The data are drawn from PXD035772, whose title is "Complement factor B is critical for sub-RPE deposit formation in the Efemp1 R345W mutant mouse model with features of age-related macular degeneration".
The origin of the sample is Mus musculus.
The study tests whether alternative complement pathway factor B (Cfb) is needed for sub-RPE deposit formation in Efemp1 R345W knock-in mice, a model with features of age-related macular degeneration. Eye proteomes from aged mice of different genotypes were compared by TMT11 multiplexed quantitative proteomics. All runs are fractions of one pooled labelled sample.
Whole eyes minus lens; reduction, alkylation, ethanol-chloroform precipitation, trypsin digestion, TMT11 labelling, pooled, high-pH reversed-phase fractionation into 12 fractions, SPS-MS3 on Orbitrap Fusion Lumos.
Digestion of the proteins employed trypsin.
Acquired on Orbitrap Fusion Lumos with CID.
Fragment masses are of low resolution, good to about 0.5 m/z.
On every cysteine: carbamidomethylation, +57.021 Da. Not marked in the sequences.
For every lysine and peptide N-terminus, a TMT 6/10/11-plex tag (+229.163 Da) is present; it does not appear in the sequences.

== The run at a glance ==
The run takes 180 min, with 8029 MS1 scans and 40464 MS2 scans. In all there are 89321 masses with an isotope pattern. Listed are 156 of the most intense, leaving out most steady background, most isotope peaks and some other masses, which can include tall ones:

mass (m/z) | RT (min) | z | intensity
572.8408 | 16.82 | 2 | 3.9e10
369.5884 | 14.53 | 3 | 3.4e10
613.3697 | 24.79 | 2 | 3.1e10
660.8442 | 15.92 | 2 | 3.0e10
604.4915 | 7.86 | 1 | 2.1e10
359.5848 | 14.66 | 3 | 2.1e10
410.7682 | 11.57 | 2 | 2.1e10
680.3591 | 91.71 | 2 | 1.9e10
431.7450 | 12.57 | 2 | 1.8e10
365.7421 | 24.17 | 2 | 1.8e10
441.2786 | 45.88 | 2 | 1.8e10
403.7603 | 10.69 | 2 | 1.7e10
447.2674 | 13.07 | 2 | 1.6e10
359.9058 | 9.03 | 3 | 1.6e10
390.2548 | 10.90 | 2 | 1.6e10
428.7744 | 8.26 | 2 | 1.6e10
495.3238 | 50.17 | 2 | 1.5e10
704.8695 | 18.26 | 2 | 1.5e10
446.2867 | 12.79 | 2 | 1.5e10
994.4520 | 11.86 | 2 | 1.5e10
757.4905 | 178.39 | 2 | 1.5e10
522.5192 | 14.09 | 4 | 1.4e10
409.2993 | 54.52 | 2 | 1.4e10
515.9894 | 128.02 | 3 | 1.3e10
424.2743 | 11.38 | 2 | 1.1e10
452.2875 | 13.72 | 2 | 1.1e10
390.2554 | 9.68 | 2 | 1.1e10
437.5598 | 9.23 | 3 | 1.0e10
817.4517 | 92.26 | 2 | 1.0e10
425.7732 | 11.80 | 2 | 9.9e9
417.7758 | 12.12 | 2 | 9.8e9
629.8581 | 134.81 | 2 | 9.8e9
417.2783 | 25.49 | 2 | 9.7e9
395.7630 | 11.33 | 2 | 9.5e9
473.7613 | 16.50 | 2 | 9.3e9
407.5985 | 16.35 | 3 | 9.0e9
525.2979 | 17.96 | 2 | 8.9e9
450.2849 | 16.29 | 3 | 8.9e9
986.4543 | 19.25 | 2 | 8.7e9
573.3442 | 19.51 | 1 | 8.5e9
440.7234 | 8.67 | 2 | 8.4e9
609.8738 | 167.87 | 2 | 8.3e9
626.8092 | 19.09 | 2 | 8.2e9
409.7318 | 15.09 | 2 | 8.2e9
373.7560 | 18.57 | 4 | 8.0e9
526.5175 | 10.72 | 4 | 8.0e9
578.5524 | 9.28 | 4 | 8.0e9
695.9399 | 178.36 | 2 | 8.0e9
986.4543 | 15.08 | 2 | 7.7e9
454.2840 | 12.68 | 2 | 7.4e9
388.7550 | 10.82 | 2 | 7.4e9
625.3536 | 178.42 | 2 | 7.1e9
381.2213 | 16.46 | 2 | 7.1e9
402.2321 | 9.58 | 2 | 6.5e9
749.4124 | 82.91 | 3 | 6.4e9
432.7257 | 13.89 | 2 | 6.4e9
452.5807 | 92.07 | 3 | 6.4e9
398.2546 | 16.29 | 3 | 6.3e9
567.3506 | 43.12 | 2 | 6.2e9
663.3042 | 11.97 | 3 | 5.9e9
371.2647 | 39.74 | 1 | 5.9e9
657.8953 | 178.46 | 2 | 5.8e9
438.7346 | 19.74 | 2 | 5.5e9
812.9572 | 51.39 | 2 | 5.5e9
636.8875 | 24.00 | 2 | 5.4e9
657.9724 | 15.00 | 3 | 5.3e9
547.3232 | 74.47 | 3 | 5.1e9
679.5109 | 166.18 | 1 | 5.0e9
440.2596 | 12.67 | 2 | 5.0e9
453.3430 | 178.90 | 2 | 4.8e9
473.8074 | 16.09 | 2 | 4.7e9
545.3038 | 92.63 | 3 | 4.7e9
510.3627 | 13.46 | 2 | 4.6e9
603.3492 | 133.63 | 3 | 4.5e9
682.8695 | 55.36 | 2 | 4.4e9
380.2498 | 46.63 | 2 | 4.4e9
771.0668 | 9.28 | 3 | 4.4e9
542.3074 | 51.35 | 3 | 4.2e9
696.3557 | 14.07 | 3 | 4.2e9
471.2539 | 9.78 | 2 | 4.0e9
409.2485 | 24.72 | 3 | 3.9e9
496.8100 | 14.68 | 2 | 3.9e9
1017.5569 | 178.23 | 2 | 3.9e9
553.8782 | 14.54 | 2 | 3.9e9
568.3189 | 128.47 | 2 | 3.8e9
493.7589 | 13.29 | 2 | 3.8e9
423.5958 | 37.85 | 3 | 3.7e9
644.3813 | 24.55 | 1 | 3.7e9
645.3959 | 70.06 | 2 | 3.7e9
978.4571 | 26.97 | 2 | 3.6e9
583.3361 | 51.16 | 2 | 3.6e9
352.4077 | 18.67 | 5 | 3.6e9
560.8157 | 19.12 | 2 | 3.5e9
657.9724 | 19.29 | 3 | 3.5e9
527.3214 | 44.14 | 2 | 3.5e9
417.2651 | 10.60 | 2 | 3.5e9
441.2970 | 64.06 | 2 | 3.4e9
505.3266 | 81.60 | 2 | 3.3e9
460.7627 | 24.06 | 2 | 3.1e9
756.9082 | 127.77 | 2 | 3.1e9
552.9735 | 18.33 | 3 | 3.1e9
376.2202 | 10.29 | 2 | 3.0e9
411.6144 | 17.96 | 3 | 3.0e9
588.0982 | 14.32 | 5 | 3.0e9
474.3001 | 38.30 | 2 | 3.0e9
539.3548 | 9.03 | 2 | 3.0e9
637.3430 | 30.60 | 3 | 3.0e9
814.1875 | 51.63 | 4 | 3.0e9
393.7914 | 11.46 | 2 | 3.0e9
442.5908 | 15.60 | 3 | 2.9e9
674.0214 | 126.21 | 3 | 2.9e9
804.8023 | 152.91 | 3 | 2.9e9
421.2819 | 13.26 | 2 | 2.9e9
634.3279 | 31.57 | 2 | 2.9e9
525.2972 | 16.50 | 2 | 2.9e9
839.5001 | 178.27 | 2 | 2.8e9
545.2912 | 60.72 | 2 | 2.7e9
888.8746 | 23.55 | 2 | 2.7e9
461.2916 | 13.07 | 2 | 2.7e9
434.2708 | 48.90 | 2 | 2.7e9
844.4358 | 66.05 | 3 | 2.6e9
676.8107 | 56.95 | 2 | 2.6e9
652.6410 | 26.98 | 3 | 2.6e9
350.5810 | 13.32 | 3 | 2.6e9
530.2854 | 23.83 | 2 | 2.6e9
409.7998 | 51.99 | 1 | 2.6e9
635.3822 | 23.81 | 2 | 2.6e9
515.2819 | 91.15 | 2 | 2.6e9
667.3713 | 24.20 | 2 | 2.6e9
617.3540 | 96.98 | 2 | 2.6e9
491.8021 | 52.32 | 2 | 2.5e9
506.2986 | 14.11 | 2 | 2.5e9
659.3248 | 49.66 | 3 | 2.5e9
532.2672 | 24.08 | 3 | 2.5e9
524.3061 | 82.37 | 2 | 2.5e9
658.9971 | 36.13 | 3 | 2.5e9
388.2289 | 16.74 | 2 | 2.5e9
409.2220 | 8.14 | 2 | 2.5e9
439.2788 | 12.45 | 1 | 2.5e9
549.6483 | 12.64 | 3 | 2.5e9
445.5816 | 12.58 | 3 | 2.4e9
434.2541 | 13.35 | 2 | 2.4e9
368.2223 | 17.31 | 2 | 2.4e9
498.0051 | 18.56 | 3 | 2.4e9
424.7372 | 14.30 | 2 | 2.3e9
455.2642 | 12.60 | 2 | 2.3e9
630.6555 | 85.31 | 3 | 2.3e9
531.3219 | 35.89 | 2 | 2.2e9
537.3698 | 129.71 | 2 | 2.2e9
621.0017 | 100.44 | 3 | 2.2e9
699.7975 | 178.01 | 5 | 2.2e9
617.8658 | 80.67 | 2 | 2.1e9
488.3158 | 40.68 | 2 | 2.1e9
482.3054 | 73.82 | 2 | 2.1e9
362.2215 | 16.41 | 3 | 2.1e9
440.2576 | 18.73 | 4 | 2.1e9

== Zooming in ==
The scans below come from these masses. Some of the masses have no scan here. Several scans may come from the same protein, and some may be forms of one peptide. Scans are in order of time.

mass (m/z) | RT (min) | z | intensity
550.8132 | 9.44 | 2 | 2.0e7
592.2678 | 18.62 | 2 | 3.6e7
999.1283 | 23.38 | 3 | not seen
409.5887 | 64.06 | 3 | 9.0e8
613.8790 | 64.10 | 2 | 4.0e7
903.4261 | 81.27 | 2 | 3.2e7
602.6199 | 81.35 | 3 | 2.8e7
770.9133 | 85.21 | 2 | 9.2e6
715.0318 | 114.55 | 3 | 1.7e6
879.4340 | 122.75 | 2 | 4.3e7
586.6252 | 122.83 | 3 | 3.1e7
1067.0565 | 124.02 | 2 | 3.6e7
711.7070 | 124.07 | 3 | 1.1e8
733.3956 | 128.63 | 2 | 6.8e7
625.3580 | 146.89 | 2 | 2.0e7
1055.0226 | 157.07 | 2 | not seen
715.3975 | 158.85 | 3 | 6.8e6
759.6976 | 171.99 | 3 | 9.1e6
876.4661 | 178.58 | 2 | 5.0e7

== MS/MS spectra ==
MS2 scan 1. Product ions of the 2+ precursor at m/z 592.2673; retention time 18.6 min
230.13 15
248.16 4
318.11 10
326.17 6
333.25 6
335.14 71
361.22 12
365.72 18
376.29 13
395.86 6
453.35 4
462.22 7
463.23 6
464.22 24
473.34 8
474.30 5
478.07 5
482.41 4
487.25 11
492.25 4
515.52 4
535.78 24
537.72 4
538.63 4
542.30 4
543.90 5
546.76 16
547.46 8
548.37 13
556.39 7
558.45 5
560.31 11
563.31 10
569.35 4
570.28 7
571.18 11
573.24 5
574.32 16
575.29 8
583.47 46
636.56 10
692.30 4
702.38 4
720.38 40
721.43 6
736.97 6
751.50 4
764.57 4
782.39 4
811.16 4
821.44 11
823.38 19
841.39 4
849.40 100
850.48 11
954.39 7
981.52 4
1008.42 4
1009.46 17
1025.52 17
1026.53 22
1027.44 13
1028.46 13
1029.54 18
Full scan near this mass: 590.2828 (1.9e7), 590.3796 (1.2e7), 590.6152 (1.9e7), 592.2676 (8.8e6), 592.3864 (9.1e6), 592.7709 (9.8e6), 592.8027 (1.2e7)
Labelled peaks: 335.14 [y(2) +CR] | 464.22 [y(3) +E] | 823.38 [y(6) +TEE] | 361.22 [b(1) +M] | 462.22 [b(2) +T] | 720.38 [b(4) +EE] | 849.40 [b(5) +E] | 1009.46 [b(6) +C] | 318.11 [y(2)-NH3] | 573.24 [b(3)-H2O] | 574.32 [b(3)-NH3] | 702.38 [b(4)-H2O] | 333.25 [a(1)] | 563.31 [a(3)] | 821.44 [a(5)] | 583.47 [parent-H2O^2+] | 721.43 [b(4) isotope] | 850.48 [b(5) isotope]
Call: MTEEECR (prob. 95%)
Protein: Voltage-dependent L-type calcium channel subunit alpha-1S (Cacna1s, Q02789)

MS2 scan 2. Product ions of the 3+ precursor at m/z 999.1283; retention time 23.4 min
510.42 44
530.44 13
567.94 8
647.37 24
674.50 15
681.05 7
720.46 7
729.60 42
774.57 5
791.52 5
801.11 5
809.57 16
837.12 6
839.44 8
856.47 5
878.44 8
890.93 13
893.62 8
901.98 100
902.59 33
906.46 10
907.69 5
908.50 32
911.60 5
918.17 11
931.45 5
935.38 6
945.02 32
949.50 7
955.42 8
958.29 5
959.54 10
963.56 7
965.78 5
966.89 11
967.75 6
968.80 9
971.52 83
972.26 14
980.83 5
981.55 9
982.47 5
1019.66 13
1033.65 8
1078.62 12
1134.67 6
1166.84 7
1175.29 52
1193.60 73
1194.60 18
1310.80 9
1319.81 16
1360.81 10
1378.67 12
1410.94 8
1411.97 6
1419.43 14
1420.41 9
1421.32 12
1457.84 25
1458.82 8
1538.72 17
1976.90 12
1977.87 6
Labelled peaks: 774.57 [y(5)] | 1019.66 [y(8) +SSA] | 510.42 [y(8)^2+] | 1134.67 [y(9) +D] | 567.94 [y(9)^2+] | 1360.81 [y(11) +PE] | 1457.84 [y(12) +P] | 729.60 [y(12)^2+] | 901.98 [y(15)^2+ +GQC] | 959.54 [y(16)^2+ +N(+0.98)] | 1175.29 [y(21)^2+] | 1319.81 [y(24)^2+ +SSD] | 647.37 [b(4)] | 791.52 [b(6) +SG] | 878.44 [b(7) +S] | 949.50 [b(8) +A] | 1078.62 [b(9) +E] | 1193.60 [b(10) +N(+0.98)] | 1378.67 [b(12) +GQ] | 1538.72 [b(13) +C] | 1976.90 [b(17)] | 720.46 [y(12)-H2O^2+] | 809.57 [y(13)^2+ or b(14)-H2O^2+] | 1310.80 [b(24)^2+ or y(24)-H2O^2+] | 1194.60 [b(10) isotope] | 1458.82 [y(12) isotope] | 1977.87 [b(17) isotope]
Call: QSSDSGSAEN(+0.98)GQCPPEDSSAGANRK (prob. 98%)
Protein: Zinc phosphodiesterase ELAC protein 2 (Elac2, Q80Y81)

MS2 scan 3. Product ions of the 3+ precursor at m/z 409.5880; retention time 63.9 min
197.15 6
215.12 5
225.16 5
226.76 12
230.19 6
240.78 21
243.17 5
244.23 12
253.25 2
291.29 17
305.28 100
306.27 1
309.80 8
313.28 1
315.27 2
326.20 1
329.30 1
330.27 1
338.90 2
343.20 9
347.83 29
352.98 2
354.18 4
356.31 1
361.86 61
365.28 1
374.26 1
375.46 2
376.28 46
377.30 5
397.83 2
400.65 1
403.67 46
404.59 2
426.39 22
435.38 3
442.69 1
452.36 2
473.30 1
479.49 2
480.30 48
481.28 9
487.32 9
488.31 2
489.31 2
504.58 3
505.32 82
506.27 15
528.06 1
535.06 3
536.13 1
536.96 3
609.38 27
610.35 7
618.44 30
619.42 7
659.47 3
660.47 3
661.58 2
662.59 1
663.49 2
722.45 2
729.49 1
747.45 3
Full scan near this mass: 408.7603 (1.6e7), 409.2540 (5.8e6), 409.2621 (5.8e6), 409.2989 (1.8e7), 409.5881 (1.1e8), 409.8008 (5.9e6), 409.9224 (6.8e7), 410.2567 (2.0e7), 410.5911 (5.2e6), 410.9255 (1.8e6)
Labelled peaks: 376.28 [y(1) +K] | 505.32 [y(2) +E] | 618.44 [y(3) +L] | 309.80 [y(3)^2+] | 609.38 [b(4)] | 305.28 [b(4)^2+] | 361.86 [b(5)^2+ +L] | 426.39 [b(6)^2+ +E] | 487.32 [y(2)-H2O] | 403.67 [parent-H2O^3+] | 377.30 [y(1) isotope] | 488.31 [y(2)-H2O isotope] | 506.27 [y(2) isotope] | 610.35 [b(4) isotope] | 619.42 [y(3) isotope]
Call: GPPQLEK (prob. 95%)
Protein: Zinc phosphodiesterase ELAC protein 2 (Elac2, Q80Y81)

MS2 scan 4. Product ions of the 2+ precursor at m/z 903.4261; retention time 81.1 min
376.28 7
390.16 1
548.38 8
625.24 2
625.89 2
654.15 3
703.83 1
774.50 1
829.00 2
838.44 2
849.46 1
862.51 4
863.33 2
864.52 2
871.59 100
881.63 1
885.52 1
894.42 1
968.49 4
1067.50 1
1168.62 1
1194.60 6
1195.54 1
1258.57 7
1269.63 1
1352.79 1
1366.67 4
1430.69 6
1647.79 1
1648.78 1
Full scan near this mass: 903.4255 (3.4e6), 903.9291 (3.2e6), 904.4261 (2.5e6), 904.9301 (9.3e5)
Labelled peaks: 376.28 [y(1) +K] | 548.38 [y(3) +GD] | 968.49 [y(6) +SW(+31.99)D] | 838.44 [b(5)] | 1258.57 [b(8) +SW(+31.99)D] | 1430.69 [b(10) +GD] | 864.52 [y(5)-NH3]
Call: CM(+15.99)TTVSW(+31.99)DGDK (prob. 85%)
Protein: Retinol-binding protein 1 (Rbp1, Q00915)

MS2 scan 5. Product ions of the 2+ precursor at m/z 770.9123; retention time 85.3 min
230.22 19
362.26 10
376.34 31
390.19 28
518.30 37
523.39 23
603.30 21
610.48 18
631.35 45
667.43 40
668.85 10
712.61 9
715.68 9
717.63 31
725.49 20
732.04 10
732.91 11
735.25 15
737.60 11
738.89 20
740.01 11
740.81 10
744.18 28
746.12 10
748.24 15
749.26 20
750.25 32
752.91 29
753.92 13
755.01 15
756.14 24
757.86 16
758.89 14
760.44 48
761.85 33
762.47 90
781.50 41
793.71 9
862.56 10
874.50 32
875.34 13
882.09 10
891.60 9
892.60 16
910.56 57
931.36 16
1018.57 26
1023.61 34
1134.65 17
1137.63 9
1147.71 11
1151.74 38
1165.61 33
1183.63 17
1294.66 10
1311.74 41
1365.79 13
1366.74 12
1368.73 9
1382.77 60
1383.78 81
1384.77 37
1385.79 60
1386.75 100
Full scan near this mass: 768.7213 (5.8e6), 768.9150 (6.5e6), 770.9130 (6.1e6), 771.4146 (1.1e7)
Labelled peaks: 376.34 [y(1) +K] | 523.39 [y(2) +F] | 610.48 [y(3) +S] | 667.43 [y(4) +G] | 781.50 [y(5) +N] | 910.56 [y(6) +E] | 1023.61 [y(7) +L] | 1151.74 [y(8) +Q] | 390.19 [b(1) +C] | 518.30 [b(2) +Q] | 631.35 [b(3) +L] | 760.44 [b(4) +E] | 874.50 [b(5) +N] | 931.36 [b(6) +G] | 1018.57 [b(7) +S] | 1165.61 [b(8) +F] | 1134.65 [y(8)-NH3] | 362.26 [a(1)] | 603.30 [a(3)] | 1137.63 [a(8)] | 761.85 [parent-H2O^2+] | 875.34 [b(5) isotope]
Call: CQLENGSFK (prob. 99%)
Protein: Complement C5 (C5, P06684)

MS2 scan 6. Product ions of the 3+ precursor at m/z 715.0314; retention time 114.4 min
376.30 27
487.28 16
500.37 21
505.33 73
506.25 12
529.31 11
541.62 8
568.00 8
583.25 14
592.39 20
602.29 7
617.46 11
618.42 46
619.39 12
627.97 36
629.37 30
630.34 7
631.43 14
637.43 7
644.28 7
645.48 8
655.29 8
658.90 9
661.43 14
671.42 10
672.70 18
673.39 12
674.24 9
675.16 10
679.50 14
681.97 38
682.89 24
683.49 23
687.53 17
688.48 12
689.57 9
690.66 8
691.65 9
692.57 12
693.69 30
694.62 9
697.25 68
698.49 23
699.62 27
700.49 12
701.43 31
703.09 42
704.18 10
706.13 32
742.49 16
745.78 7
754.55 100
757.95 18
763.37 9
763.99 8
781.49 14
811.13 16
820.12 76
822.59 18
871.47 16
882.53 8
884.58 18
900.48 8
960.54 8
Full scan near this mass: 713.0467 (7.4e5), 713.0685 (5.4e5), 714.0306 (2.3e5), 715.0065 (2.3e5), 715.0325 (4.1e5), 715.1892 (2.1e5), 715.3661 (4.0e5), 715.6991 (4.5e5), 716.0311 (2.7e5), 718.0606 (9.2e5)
Labelled peaks: 376.30 [y(1) +K] | 505.33 [y(2) +E] | 618.42 [y(3) +I] | 781.49 [y(4) +Y] | 882.53 [y(5) +T] | 592.39 [y(8)^2+ +DGE] | 699.62 [y(10)^2+ +TL] | 960.54 [b(7)] | 631.43 [b(10)^2+ +DGE] | 681.97 [b(11)^2+ +T] | 820.12 [b(13)^2+ +YI] | 884.58 [b(14)^2+ +E] | 487.28 [y(2)-H2O] | 671.42 [b(4)-H2O] | 754.55 [b(12)-H2O^2+] | 763.37 [b(12)^2+ or y(4)-H2O] | 506.25 [y(2) isotope] | 619.39 [y(3) isotope]
Call: SENEGTLDGETYIEK (prob. 99%)
Protein: Kinesin-like protein KIF13A (Kif13a, Q9EQW7)

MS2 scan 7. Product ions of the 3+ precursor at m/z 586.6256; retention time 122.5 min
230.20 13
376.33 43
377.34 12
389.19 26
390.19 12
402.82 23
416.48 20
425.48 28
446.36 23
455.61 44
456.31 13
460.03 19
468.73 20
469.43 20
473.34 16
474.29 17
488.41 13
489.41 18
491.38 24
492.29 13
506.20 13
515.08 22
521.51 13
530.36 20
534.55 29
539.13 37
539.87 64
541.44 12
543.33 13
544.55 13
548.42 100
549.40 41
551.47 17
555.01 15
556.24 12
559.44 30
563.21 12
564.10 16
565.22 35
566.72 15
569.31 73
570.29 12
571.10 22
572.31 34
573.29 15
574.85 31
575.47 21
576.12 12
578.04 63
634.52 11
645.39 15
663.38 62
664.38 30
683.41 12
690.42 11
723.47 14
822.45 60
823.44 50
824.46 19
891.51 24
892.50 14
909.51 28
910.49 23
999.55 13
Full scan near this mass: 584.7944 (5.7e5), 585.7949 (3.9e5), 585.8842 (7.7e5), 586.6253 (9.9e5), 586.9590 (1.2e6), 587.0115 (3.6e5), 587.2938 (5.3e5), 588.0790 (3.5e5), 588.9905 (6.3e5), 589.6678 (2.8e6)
Labelled peaks: 376.33 [y(1) +K] | 491.38 [y(2) +D] | 548.42 [y(3) +G] | 663.38 [y(4) +D] | 425.48 [y(5)^2+ +W] | 468.73 [y(6)^2+ +S] | 723.47 [b(4)] | 822.45 [b(5) +V] | 909.51 [b(6) +S] | 455.61 [b(6)^2+] | 634.52 [b(9)^2+ +WDG] | 473.34 [y(2)-H2O] | 474.29 [y(2)-NH3] | 530.36 [y(3)-H2O] | 645.39 [y(4)-H2O] | 891.51 [b(6)-H2O] | 377.34 [y(1) isotope] | 549.40 [y(3) isotope] | 664.38 [y(4) isotope] | 892.50 [b(6)-H2O isotope]
Call: CMTTVSWDGDK (prob. 99%)
Protein: Retinol-binding protein 1 (Rbp1, Q00915)

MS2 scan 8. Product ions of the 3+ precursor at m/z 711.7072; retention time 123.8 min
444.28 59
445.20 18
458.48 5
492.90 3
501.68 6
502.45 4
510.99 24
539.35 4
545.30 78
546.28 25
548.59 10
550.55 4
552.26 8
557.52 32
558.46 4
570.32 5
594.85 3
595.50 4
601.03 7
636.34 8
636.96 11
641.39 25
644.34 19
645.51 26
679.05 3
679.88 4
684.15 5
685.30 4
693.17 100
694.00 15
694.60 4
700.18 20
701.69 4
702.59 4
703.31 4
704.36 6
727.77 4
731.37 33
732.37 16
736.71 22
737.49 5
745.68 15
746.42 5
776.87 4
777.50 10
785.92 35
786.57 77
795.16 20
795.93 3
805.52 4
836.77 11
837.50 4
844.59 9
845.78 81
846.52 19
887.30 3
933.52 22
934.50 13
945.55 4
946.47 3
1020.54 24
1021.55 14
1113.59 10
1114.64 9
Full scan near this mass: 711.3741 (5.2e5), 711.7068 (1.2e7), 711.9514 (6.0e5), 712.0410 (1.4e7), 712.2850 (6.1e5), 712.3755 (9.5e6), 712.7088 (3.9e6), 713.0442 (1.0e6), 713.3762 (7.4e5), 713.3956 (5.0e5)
Labelled peaks: 444.28 [y(4)] | 545.30 [y(5) +T] | 644.34 [y(6) +V] | 731.37 [y(7) +S] | 844.59 [y(8) +L] | 945.55 [y(9) +T] | 1113.59 [y(11) +PA] | 557.52 [y(11)^2+] | 601.03 [y(12)^2+ +S] | 704.36 [b(4)] | 805.52 [b(5) +T] | 933.52 [b(6) +Q] | 1020.54 [b(7) +S] | 594.85 [b(9)^2+ +PA] | 645.51 [b(10)^2+ +T] | 745.68 [b(12)^2+ +LS] | 795.16 [b(13)^2+ +V] | 845.78 [b(14)^2+ +T] | 539.35 [b(3)-H2O] | 636.34 [b(10)-H2O^2+] | 693.17 [b(11)-H2O^2+] | 785.92 [b(13)-H2O^2+] | 777.50 [a(5)] | 445.20 [y(4) isotope] | 546.28 [y(5) isotope] | 732.37 [y(7) isotope] | 934.50 [b(6) isotope] | 946.47 [y(9) isotope] | 1021.55 [b(7) isotope]
Call: DIVM(+15.99)TQSPATLSVTPGDR (prob. 99%)
Protein: B2 12-1 anti-human butyrylcholinesterase (BChE) light chain variable region (A0A0M4KPD8)

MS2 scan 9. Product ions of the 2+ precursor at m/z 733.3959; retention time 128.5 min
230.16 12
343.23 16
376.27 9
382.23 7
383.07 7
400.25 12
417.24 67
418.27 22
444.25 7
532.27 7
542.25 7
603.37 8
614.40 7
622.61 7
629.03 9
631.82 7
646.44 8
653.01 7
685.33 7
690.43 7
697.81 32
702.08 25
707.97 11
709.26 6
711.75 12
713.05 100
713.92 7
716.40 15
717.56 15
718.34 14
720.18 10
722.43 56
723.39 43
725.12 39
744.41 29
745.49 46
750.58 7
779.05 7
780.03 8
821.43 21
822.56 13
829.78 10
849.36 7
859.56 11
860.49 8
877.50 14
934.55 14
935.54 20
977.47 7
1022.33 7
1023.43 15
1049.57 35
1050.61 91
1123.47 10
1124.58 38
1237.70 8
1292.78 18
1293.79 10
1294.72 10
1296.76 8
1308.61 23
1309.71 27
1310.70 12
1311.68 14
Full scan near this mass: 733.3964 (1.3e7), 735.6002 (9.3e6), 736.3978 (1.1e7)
Labelled peaks: 417.24 [y(3) +QNR] | 532.27 [y(4) +D] | 744.41 [y(6) +VL] | 859.56 [y(7) +D] | 1123.47 [y(9) +TY] | 343.23 [b(1) +L] | 444.25 [b(2) +T] | 722.43 [b(4) +YD] | 821.43 [b(5) +V] | 934.55 [b(6) +L] | 1049.57 [b(7) +D] | 400.25 [y(3)-NH3] | 418.27 [y(3) isotope] | 822.56 [b(5) isotope] | 860.49 [y(7) isotope]
Call: LTYDVLDQNR (prob. 99%)
Protein: Glutathione S-transferase Mu 5 (Gstm5, P48774)

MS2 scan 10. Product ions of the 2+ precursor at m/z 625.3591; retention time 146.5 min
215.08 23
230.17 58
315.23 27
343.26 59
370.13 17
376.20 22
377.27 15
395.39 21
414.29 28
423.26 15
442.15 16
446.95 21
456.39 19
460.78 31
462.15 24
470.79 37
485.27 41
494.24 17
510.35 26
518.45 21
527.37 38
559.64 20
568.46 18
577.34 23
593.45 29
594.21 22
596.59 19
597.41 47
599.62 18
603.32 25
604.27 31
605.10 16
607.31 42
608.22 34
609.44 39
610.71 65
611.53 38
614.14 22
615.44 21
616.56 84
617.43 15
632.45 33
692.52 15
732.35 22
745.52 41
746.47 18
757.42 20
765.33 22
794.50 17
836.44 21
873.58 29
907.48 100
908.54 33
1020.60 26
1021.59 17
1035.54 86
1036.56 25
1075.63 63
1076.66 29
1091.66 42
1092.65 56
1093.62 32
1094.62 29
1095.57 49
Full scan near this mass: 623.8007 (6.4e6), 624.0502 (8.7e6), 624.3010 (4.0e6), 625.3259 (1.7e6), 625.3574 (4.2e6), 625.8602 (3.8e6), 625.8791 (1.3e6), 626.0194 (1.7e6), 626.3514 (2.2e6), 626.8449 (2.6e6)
Labelled peaks: 765.33 [y(6)] | 836.44 [y(7) +A] | 907.48 [y(8) +A] | 343.26 [b(1) +I] | 414.29 [b(2) +A] | 485.27 [b(3) +A] | 632.45 [b(4) +F] | 745.52 [b(5) +L] | 873.58 [b(6) +Q] | 1075.63 [b(8) +SD] | 315.23 [a(1)] | 616.56 [parent-H2O^2+] | 746.47 [b(5) isotope] | 908.54 [y(8) isotope] | 1076.66 [b(8) isotope]
Call: IAAFLQSDR (prob. 99%)
Protein: Glutathione S-transferase Mu 5 (Gstm5, P48774)

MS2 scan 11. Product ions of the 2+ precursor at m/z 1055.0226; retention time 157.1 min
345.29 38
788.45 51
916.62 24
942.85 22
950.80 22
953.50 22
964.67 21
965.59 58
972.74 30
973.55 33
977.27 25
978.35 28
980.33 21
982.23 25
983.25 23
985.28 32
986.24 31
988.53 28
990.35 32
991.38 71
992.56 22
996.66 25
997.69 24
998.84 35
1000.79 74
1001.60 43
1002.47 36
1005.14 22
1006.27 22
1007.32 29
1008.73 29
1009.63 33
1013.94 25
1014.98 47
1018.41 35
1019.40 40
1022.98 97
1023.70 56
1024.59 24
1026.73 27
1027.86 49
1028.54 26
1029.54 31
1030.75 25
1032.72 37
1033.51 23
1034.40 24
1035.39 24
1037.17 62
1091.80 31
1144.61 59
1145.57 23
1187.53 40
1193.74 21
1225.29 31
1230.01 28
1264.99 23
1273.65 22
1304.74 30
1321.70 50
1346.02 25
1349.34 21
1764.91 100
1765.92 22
Labelled peaks: 965.59 [y(6)] | 1193.74 [y(8) +LD] | 1321.70 [y(9) +Q] | 1764.91 [y(13)] | 345.29 [b(1) +N(+0.98)] | 788.45 [b(5)] | 916.62 [b(6) +Q] | 1029.54 [b(7) +L] | 1144.61 [b(8) +D] | 1273.65 [b(9) +E] | 1304.74 [y(9)-NH3] | 1145.57 [b(8) isotope] | 1765.92 [y(13) isotope]
Call: N(+0.98)SLQDQLDEEMEAK (prob. 45%)
Protein: Myosin-11 (Myh11, O08638), if the peptide is right

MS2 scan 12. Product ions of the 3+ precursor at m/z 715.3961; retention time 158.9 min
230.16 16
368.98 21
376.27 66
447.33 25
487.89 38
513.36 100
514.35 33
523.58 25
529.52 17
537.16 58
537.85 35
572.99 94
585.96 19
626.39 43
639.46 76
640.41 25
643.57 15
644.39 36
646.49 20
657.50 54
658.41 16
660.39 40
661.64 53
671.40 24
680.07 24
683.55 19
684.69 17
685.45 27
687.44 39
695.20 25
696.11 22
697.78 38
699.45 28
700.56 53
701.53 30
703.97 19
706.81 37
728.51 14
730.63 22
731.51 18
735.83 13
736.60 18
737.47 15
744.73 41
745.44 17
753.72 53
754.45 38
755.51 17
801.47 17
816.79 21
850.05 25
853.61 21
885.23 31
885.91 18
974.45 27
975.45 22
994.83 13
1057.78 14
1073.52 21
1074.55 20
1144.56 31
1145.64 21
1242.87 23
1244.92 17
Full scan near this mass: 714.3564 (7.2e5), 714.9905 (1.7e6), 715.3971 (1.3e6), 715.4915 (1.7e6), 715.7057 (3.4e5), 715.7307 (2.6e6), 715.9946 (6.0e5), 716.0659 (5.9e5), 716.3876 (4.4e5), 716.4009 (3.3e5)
Labelled peaks: 376.27 [y(1) +K] | 513.36 [y(2) +H] | 626.39 [y(3) +L] | 754.45 [y(4) +Q] | 853.61 [y(5) +V] | 585.96 [y(8)^2+ +VAF] | 643.57 [y(9)^2+ +D] | 660.39 [b(4)] | 974.45 [b(7) +AQD] | 487.89 [b(7)^2+] | 1073.52 [b(8) +V] | 537.16 [b(8)^2+] | 1144.56 [b(9) +A] | 572.99 [b(9)^2+] | 646.49 [b(10)^2+ +F] | 885.23 [b(14)^2+] | 514.35 [y(2) isotope] | 755.51 [y(4) isotope] | 1145.64 [b(9) isotope]
Call: DLSDAQDVAFVQLHK (prob. 99%)
Protein: Calmodulin-regulated spectrin-associated protein 1 (Camsap1, A2AHC3)

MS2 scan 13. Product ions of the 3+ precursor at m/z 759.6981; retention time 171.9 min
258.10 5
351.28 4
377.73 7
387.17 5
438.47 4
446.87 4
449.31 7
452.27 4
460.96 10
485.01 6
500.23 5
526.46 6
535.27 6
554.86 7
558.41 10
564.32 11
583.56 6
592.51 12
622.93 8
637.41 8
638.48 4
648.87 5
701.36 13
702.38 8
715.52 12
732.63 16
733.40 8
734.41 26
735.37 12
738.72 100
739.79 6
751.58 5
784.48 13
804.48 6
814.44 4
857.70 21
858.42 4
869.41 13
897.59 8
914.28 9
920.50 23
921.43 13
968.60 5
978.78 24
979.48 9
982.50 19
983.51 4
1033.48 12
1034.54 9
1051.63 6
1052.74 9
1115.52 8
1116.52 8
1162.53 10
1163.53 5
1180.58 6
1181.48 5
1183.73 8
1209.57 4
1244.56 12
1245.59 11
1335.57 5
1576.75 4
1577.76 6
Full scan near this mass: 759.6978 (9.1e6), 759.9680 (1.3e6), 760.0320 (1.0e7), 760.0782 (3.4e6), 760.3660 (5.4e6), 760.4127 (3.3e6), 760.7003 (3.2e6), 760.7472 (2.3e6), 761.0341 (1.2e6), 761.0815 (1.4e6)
Labelled peaks: -
Call: unknown

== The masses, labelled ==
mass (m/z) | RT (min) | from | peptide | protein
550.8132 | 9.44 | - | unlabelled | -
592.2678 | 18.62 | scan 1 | MTEEECR | Cacna1s
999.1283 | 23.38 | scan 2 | QSSDSGSAEN(+0.98)GQCPPEDSSAGANRK | Elac2
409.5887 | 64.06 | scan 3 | GPPQLEK | Elac2
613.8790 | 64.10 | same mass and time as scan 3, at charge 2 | GPPQLEK | Elac2
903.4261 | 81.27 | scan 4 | CM(+15.99)TTVSW(+31.99)DGDK | Rbp1
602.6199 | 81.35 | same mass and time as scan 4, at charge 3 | CM(+15.99)TTVSW(+31.99)DGDK | Rbp1
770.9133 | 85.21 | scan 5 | CQLENGSFK | C5
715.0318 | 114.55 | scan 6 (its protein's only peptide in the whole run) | SENEGTLDGETYIEK | Kif13a (rests on one peptide)
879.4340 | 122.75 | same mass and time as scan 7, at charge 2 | CMTTVSWDGDK | Rbp1
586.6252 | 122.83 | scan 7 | CMTTVSWDGDK | Rbp1
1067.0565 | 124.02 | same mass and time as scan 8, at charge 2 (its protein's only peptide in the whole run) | DIVM(+15.99)TQSPATLSVTPGDR | B2 12-1 anti-human butyrylcholinesterase (BChE) light chain variable region (A0A0M4KPD8) (rests on one peptide)
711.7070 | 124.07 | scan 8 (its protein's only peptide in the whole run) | DIVM(+15.99)TQSPATLSVTPGDR | B2 12-1 anti-human butyrylcholinesterase (BChE) light chain variable region (A0A0M4KPD8) (rests on one peptide)
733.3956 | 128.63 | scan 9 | LTYDVLDQNR | Gstm5
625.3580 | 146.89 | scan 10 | IAAFLQSDR | Gstm5
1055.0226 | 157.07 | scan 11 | N(+0.98)SLQDQLDEEMEAK (only a guess) | Myh11, if the peptide is right
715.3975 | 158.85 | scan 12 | DLSDAQDVAFVQLHK | Camsap1
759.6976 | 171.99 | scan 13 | unlabelled | -
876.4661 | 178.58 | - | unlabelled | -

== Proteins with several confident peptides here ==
- Scans 2 and 3: 2 peptides of Zinc phosphodiesterase ELAC protein 2 (Elac2, Q80Y81). These scans cover residues 132-138 and 203-227 of its 831 residues.
- Scans 9 and 10: 2 peptides of Glutathione S-transferase Mu 5 (Gstm5, P48774). These scans cover residues 162-171 and 197-205 of its 224 residues.